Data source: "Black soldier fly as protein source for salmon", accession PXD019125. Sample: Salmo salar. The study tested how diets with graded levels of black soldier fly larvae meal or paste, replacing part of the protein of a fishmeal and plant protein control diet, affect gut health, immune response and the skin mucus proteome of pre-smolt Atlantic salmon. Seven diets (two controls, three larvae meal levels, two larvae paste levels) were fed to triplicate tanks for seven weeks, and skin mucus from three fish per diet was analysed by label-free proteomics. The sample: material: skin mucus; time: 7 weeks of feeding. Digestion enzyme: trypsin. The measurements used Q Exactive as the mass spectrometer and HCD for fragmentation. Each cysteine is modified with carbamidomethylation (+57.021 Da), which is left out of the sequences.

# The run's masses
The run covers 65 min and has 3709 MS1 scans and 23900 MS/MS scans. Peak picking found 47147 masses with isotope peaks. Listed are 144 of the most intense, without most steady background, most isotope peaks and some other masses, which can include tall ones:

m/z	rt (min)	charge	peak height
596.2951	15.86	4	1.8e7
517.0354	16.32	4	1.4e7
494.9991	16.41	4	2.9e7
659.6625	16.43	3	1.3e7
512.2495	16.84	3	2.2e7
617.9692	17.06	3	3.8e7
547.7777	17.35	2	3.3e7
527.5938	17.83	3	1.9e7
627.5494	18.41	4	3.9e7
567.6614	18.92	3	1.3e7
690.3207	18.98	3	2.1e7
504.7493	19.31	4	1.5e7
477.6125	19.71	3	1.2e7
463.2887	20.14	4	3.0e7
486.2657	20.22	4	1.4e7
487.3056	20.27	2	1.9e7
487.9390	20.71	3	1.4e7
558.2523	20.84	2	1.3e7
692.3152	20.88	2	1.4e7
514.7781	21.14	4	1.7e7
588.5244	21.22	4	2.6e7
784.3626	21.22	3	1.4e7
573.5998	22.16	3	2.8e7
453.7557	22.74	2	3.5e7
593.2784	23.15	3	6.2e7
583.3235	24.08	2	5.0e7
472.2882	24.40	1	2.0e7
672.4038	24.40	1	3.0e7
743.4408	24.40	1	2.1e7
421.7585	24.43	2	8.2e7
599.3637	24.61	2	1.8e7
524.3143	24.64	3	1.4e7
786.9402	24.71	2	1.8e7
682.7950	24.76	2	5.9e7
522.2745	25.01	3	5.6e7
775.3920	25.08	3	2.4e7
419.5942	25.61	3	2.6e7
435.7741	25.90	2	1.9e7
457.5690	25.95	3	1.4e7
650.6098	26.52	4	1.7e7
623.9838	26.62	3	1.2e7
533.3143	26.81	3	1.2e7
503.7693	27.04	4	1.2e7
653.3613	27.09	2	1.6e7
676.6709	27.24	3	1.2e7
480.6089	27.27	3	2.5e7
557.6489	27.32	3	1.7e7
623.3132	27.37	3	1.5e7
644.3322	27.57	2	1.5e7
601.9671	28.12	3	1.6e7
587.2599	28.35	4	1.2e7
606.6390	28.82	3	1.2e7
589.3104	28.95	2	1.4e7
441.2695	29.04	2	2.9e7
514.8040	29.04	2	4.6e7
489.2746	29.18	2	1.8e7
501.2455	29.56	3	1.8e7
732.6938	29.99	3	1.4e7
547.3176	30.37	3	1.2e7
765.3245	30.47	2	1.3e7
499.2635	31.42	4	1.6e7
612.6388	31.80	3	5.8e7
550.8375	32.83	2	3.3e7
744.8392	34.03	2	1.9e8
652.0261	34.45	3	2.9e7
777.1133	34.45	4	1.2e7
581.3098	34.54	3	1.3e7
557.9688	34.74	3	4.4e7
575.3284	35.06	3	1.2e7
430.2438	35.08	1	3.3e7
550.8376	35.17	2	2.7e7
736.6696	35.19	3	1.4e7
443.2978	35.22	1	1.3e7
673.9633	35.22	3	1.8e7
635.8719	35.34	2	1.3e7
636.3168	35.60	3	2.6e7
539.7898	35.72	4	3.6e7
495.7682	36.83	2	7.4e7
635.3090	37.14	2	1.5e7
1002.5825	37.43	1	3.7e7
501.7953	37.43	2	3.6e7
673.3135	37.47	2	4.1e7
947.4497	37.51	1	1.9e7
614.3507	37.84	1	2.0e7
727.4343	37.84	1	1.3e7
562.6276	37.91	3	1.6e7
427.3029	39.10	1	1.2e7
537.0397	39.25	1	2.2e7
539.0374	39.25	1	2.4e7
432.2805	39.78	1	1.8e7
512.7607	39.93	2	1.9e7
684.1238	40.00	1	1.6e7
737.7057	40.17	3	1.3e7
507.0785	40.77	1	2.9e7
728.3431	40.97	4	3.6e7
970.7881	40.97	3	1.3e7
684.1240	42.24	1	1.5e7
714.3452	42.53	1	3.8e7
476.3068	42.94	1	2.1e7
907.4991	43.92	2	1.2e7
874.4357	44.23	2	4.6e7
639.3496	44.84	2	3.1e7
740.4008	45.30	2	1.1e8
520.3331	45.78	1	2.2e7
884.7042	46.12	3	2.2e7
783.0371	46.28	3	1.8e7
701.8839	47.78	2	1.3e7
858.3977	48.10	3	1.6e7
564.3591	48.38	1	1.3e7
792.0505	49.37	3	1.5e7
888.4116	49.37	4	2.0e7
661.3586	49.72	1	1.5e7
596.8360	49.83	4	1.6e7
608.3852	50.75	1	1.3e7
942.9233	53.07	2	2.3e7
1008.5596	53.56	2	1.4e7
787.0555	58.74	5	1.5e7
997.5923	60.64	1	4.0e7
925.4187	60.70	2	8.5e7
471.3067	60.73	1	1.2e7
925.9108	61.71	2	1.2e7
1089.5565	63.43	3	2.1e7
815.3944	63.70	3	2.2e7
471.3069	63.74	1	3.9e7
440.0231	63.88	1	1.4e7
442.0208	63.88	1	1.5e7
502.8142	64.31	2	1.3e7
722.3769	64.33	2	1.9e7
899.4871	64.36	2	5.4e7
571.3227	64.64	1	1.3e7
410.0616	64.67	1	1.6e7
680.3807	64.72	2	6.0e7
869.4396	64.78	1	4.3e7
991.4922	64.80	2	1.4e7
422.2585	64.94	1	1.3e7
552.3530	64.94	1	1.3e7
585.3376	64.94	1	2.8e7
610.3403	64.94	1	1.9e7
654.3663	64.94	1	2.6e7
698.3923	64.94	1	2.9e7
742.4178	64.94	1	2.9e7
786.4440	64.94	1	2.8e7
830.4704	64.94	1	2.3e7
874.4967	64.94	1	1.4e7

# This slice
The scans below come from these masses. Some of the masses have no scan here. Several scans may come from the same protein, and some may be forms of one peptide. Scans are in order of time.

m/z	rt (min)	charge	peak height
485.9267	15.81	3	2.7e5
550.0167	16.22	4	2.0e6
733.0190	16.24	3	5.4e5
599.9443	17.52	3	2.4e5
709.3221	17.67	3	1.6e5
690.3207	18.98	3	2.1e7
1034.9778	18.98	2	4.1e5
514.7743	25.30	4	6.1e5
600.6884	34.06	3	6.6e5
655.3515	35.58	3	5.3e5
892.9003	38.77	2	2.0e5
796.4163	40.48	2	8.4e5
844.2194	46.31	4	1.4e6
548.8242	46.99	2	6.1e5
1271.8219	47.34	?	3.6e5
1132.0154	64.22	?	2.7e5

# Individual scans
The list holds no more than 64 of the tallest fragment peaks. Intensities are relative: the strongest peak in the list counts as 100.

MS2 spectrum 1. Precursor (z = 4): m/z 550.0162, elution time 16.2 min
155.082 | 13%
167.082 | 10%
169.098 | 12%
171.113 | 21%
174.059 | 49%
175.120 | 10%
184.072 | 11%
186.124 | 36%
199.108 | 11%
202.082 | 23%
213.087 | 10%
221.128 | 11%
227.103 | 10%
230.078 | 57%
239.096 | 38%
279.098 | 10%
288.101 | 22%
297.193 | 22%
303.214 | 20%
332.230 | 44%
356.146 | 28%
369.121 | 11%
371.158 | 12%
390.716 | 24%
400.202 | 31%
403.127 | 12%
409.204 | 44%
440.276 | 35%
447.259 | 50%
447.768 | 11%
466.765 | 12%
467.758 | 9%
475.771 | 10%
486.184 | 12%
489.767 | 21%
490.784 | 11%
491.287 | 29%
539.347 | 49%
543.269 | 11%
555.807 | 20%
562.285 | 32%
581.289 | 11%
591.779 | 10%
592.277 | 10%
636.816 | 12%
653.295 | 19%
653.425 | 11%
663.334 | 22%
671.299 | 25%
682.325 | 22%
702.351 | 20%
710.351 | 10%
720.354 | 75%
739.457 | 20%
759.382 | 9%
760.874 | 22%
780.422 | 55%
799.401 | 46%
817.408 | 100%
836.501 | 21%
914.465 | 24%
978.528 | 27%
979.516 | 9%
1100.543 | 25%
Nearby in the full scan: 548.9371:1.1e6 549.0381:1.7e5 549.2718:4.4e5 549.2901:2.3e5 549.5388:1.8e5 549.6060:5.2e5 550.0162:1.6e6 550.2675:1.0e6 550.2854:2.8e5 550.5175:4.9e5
Top hit: (ac)-MNDPAKKPEEPTPGTDDGKK (confidence 0.99)
Protein: Probable H/ACA ribonucleoprotein complex subunit 1 (si:dkey-248g15.3, A0A1S3NVZ3)
Peak labels: 174.059 is b1, 288.101 is b2, 297.193 is int PAK, 332.230 is y3, 356.146 is int PEE, 371.158 is int PGTD, 400.202 is y8-H2O(2+), 403.127 is b3, 409.204 is y8(2+), 447.259 is y4, 486.184 is int PGTDD, 562.285 is y5, 591.779 is b10(2+), 592.277 is b10(2+)+i, 663.334 is y6, 702.351 is y7-H2O, 720.354 is y7, 799.401 is y8-H2O, 817.408 is y8

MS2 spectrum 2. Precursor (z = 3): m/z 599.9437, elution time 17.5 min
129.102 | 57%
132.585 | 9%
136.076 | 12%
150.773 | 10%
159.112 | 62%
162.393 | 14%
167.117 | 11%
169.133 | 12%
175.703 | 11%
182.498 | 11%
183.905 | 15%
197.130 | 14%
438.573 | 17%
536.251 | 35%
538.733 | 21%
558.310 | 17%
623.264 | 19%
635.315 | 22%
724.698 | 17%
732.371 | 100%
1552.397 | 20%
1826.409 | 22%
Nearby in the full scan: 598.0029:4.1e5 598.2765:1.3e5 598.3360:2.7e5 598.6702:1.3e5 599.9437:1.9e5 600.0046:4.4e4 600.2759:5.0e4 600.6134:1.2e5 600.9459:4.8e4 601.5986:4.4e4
Top hit: SVQEHAGQNDPVETMR (confidence 0.60)
Protein: Hydroxyacylglutathione hydrolase, mitochondrial (glo2, A0A1S3QHP4), if the peptide is right
Peak labels: 159.112 is a2, 169.133 is int PV-CO, 197.130 is int PV, 536.251 is y4, 635.315 is y5, 732.371 is y6

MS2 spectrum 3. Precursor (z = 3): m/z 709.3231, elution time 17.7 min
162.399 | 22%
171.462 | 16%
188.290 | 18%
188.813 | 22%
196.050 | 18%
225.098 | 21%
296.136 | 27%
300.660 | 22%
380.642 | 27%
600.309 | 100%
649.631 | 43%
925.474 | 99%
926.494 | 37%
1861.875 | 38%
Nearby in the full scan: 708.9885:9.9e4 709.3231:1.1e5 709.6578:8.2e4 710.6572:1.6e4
Top hit: SHAAVCTACQNPVEPEAQR isolated at M+1 (confidence 0.60)
Protein: Testin (tes, A0A1S3KS32), if the peptide is right
Peak labels: 225.098 is b2, 296.136 is b3, 300.660 is y5(2+), 600.309 is y5, 925.474 is y8

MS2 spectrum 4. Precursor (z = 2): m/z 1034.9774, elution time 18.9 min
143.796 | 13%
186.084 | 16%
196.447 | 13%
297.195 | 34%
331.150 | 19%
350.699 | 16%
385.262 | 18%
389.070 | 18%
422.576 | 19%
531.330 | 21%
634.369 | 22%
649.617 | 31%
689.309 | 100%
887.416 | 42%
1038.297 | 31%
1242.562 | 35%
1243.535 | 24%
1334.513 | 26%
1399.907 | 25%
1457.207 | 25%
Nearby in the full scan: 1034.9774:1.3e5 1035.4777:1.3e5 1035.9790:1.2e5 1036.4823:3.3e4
Top hit: (ac)-MNDPAKKPEEPTPGTDDGK (confidence 0.60)
Protein: Probable H/ACA ribonucleoprotein complex subunit 1 (si:dkey-248g15.3, A0A1S3NVZ3), if the peptide is right
Peak labels: 297.195 is int PAK, 689.309 is y7, 887.416 is y9, 1242.562 is y12

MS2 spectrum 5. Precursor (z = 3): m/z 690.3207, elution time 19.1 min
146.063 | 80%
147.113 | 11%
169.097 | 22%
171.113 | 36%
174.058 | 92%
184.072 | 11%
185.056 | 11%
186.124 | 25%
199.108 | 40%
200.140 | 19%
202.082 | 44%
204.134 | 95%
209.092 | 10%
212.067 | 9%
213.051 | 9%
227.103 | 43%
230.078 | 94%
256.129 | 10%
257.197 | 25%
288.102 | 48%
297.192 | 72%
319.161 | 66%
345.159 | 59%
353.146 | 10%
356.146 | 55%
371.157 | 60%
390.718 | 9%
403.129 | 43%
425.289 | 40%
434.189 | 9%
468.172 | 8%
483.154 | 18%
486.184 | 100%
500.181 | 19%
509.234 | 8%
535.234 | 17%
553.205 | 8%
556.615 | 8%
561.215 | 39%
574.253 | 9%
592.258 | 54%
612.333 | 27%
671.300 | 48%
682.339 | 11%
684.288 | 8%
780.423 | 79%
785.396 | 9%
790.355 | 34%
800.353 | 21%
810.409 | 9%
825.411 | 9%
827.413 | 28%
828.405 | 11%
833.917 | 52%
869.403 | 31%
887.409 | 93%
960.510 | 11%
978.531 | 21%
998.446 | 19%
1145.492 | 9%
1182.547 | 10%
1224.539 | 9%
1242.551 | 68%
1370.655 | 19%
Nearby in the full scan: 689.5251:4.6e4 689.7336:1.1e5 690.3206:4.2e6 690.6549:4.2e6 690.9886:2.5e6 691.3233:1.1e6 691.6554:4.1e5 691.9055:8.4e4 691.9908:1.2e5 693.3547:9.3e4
Against scan 1, the neutral mass is about 128.10 Da lighter. The peaks in common include scan 1's b1, b2 and b3. Moved by the same mass: that scan's y3 to 204.134 (y2 here), y4 to 319.161 (y3 here), y5 to 434.189 (y4 here), y6 to 535.234 (y5 here), y7 to 592.258 (y6 here).
Top hit: (ac)-MNDPAKKPEEPTPGTDDGK (confidence 0.99)
Protein: Probable H/ACA ribonucleoprotein complex subunit 1 (si:dkey-248g15.3, A0A1S3NVZ3)
Peak labels: 146.063 is a1, 147.113 is y1, 169.097 is int PA, 171.113 is int PT-CO, 174.058 is b1, 186.124 is y2-H2O, 199.108 is int PT, 200.140 is int AK, 202.082 is int ND-CO, 204.134 is y2, 209.092 is int PE-H2O, 227.103 is int PE, 230.078 is int ND, 256.129 is int TPG, 257.197 is int KK, 288.102 is b2, 297.192 is int PAK, 319.161 is y3, 345.159 is y7(2+), 356.146 is int PEE, 371.157 is int PGTD, 403.129 is b3, 425.289 is int PAKK, 434.189 is y4, 483.154 is b4-NH3, 486.184 is int PGTDD, 500.181 is b4, 535.234 is y5, 553.205 is b5-H2O, 574.253 is y6-H2O, 592.258 is y6, 671.300 is y7-H2O, 785.396 is y15(2+), 790.355 is y8, 825.411 is y16-NH3(2+), 827.413 is b7, 833.917 is y16(2+), 869.403 is y9-H2O, 887.409 is y9, 998.446 is y10-H2O, 1145.492 is y11, 1182.547 is b10, 1224.539 is y12-H2O, 1242.551 is y12, 1370.655 is y13

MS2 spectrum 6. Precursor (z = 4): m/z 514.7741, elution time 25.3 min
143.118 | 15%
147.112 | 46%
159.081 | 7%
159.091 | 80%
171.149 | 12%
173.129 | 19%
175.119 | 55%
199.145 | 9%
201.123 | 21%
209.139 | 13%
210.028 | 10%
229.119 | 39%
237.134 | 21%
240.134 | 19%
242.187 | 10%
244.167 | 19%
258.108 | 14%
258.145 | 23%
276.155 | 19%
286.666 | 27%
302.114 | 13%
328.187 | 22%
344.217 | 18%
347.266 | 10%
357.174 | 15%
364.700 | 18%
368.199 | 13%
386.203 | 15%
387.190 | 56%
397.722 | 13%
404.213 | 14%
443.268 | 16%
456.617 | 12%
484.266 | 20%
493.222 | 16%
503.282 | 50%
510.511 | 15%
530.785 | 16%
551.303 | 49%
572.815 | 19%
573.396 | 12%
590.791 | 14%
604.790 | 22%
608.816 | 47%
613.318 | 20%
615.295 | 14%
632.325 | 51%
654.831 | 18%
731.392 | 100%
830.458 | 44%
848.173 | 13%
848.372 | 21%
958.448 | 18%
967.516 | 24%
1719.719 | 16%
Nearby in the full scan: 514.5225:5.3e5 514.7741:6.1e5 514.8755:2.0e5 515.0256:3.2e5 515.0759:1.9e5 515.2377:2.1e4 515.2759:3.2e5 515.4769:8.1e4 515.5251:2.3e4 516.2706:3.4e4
Top hit: KIKGCWDSIHVVEVQEK isolated at M+1 (confidence 0.99)
Protein: F-actin-capping protein subunit beta (capzb, A0ABM3CM44)
Peak labels: 147.112 is y1, 159.091 is imm. W, 171.149 is int VV-CO, 173.129 is int SI-CO, 199.145 is int VV, 201.123 is int SI, 209.139 is int HV-CO, 229.119 is int VE, 237.134 is int HV, 242.187 is b2, 258.108 is int QE, 258.145 is y2-H2O, 276.155 is y2, 302.114 is int WD, 328.187 is int VVE, 357.174 is int EVQ, 386.203 is y3-H2O, 387.190 is y3-NH3, 404.213 is y3, 484.266 is y8(2+), 503.282 is y4, 604.790 is b10-NH3(2+), 613.318 is b10(2+), 615.295 is y5-NH3, 632.325 is y5, 731.392 is y6, 830.458 is y7, 958.448 is b8-NH3, 967.516 is y8

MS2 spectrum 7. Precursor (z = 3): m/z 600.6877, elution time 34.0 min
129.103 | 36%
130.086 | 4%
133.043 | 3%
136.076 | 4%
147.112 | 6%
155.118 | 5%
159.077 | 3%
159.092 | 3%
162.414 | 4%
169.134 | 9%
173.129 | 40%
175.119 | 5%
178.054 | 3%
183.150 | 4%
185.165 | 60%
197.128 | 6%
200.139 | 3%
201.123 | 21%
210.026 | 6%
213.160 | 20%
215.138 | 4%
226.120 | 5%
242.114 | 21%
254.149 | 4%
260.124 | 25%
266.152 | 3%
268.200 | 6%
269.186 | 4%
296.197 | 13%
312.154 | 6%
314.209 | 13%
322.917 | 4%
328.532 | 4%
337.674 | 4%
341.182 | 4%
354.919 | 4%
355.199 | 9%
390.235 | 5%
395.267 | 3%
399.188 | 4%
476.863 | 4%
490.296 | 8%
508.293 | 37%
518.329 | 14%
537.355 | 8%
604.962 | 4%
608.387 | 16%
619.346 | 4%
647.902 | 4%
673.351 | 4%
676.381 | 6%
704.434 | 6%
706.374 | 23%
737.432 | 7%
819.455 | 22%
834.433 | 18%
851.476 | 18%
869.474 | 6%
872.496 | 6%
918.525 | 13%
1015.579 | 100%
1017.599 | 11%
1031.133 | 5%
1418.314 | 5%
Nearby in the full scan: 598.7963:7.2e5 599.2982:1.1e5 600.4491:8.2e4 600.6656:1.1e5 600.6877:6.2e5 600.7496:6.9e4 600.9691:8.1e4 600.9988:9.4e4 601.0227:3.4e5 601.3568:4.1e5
Top hit: VLTVTGTLPVDSVKGSVK (confidence 0.99)
Protein: mRNA decay activator protein ZFP36L3 (LOC106608983, A0A1S3SEI4)
Peak labels: 129.103 is y1-H2O, 130.086 is y1-NH3, 147.112 is y1, 159.077 is int TG, 169.134 is int PV-CO, 173.129 is int TV-CO, 185.165 is a2, 197.128 is int PV, 201.123 is int TV, 213.160 is b2, 215.138 is int LT, 242.114 is int TGT-H2O, 260.124 is int TGT, 296.197 is b3-H2O, 312.154 is int PVD, 314.209 is b3, 390.235 is y4, 395.267 is b4-H2O, 399.188 is int PVDS, 508.293 is y10(2+), 518.329 is y5, 704.434 is y7, 819.455 is y8, 918.525 is y9, 1015.579 is y10

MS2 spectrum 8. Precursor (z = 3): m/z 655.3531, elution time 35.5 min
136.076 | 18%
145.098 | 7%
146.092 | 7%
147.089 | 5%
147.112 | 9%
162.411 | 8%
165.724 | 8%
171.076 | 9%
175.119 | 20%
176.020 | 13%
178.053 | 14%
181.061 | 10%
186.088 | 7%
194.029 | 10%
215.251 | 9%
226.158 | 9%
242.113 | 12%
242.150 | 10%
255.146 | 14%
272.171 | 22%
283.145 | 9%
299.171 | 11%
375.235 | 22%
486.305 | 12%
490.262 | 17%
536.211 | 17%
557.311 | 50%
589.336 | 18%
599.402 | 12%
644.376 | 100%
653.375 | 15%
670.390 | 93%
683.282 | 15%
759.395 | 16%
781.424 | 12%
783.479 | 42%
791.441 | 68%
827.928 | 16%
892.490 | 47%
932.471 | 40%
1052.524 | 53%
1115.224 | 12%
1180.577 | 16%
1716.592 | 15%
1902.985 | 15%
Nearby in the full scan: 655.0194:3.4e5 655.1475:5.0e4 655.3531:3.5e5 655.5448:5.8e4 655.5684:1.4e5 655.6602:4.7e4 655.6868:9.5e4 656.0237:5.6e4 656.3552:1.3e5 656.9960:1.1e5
Top hit: GSVKGQIIQCTFSATLPR isolated at M+1 (confidence 0.99)
Protein: mRNA decay activator protein ZFP36L3 (LOC106608983, A0A1S3SEI4)
Peak labels: 175.119 is y1, 186.088 is int GQ, 242.150 is int QI, 255.146 is y2-NH3, 272.171 is y2, 299.171 is int GQI, 486.305 is y4, 557.311 is b6, 644.376 is y6, 670.390 is b7, 759.395 is y13-NH3(2+), 783.479 is b8, 791.441 is y7, 892.490 is y8, 1052.524 is y9, 1180.577 is y10

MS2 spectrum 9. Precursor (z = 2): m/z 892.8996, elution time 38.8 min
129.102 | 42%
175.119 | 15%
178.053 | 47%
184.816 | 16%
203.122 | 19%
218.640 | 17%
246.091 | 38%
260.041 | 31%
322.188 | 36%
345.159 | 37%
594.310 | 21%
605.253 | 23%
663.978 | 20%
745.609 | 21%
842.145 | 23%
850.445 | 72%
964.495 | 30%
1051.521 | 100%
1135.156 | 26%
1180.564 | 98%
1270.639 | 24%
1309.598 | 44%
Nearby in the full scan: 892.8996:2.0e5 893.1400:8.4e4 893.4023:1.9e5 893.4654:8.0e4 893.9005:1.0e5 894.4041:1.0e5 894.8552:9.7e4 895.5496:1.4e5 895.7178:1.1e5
Top hit: VMNMEESNGSLAAEFR (confidence 0.99)
Protein: Signal transducer and activator of transcription 1-alpha/beta isoform X1 (LOC100196256, A0AC58NH71)
Peak labels: 175.119 is y1, 203.122 is a2, 246.091 is int MN, 322.188 is y2, 345.159 is b3, 605.253 is b5, 850.445 is y8, 964.495 is y9, 1051.521 is y10, 1180.564 is y11, 1309.598 is y12

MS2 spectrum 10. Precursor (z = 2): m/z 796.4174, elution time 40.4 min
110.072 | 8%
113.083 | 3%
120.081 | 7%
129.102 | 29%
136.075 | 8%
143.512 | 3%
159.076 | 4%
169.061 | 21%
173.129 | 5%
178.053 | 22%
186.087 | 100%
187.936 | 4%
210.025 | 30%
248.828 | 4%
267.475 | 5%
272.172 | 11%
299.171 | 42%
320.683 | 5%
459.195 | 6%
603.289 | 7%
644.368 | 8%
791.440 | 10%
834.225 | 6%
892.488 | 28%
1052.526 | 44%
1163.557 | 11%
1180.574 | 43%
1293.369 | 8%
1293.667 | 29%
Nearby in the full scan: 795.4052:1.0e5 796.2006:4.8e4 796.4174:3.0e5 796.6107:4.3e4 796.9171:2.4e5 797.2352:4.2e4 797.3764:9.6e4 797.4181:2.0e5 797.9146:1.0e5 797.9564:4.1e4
Top hit: GQIIQCTFSATLPR (confidence 0.99)
Protein: mRNA decay activator protein ZFP36L3 (LOC106608983, A0A1S3SEI4)
Peak labels: 120.081 is imm. F, 159.076 is int SA, 169.061 is b2-NH3, 186.087 is b2, 272.172 is y2, 299.171 is b3, 644.368 is y6, 791.440 is y7, 892.488 is y8, 1052.526 is y9, 1163.557 is y10-NH3, 1180.574 is y10, 1293.667 is y11

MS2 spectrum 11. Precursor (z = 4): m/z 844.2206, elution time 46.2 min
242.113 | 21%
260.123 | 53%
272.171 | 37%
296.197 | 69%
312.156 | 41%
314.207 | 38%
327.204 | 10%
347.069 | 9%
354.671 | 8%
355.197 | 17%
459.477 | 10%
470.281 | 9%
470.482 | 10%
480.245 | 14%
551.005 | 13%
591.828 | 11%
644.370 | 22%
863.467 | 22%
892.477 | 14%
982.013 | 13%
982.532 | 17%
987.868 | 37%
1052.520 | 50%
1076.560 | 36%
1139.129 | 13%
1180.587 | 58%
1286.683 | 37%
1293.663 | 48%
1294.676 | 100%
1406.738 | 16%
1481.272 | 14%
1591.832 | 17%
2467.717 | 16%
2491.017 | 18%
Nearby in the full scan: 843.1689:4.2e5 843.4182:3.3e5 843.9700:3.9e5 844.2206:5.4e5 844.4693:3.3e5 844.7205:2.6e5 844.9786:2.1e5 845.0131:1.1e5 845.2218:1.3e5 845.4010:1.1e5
Top hit: VLTVTGTLPVDSVKGSVKGQIIQCTFSATLPR isolated at M+1 (confidence 0.90)
Protein: mRNA decay activator protein ZFP36L3 (LOC106608983, A0A1S3SEI4)
Peak labels: 242.113 is int TGT-H2O, 260.123 is int TGT, 272.171 is y2, 296.197 is b3-H2O, 312.156 is int PVD, 314.207 is b3, 644.370 is y6, 863.467 is y24(3+), 892.477 is y8, 982.013 is y18(2+), 1052.520 is y9, 1139.129 is y21(2+), 1180.587 is y10, 1293.663 is y11, 1294.676 is y24(2+), 1406.738 is y12, 1591.832 is y14

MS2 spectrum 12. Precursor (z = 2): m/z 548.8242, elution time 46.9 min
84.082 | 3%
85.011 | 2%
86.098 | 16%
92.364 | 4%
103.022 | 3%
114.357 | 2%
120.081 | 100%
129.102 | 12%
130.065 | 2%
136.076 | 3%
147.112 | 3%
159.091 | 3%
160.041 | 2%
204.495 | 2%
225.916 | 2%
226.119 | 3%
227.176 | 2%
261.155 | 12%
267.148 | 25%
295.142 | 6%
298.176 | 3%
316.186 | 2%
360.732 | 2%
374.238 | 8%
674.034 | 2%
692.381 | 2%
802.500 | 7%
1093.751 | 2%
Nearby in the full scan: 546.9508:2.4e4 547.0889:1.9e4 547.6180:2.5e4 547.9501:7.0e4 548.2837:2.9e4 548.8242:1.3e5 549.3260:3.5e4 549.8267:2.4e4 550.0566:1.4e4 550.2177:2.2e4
Top hit: FFTTLLLNK (confidence 0.70)
Protein: mRNA decay activator protein ZFP36L3 (LOC106608983, A0A1S3SEI4), if the peptide is right
Peak labels: 86.098 is imm. L/I, 120.081 is imm. F, 129.102 is y1-H2O, 147.112 is y1, 227.176 is int LL, 261.155 is y2, 267.148 is a2, 295.142 is b2, 298.176 is int TTL-H2O, 316.186 is int TTL, 374.238 is y3, 802.500 is y7

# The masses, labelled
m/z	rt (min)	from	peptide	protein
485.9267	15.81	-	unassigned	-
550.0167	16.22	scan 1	(ac)-MNDPAKKPEEPTPGTDDGKK	si:dkey-248g15.3
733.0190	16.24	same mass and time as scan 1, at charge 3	(ac)-MNDPAKKPEEPTPGTDDGKK	si:dkey-248g15.3
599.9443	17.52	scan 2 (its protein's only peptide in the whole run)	SVQEHAGQNDPVETMR (uncertain)	glo2, if the peptide is right (rests on one peptide)
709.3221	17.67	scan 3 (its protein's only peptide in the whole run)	SHAAVCTACQNPVEPEAQR isolated at M+1 (uncertain)	tes, if the peptide is right (rests on one peptide)
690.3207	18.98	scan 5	(ac)-MNDPAKKPEEPTPGTDDGK	si:dkey-248g15.3
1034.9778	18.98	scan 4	(ac)-MNDPAKKPEEPTPGTDDGK (uncertain)	si:dkey-248g15.3, if the peptide is right
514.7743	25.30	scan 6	KIKGCWDSIHVVEVQEK isolated at M+1	capzb
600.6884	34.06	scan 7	VLTVTGTLPVDSVKGSVK	mRNA decay activator protein ZFP36L3 (A0A1S3SEI4)
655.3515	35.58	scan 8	GSVKGQIIQCTFSATLPR isolated at M+1	mRNA decay activator protein ZFP36L3 (A0A1S3SEI4)
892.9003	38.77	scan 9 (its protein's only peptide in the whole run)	VMNMEESNGSLAAEFR	Signal transducer and activator of transcription 1-alpha/beta isoform X1 (A0AC58NH71) (rests on one peptide)
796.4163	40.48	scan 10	GQIIQCTFSATLPR	mRNA decay activator protein ZFP36L3 (A0A1S3SEI4)
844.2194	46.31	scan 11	VLTVTGTLPVDSVKGSVKGQIIQCTFSATLPR isolated at M+1	mRNA decay activator protein ZFP36L3 (A0A1S3SEI4)
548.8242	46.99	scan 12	FFTTLLLNK (uncertain)	mRNA decay activator protein ZFP36L3 (A0A1S3SEI4), if the peptide is right
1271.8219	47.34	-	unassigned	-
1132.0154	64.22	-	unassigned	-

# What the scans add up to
- Scans 1 and 5: 2 peptides of Probable H/ACA ribonucleoprotein complex subunit 1 (si:dkey-248g15.3, A0A1S3NVZ3). These scans cover residues 1-20 of its 87 residues. Scan 4 may belong here too.
- Scans 7, 8, 10 and 11: 4 peptides of mRNA decay activator protein ZFP36L3 (LOC106608983, A0A1S3SEI4). These scans cover residues 487-518 of its 621 residues. Scan 12 may belong here too.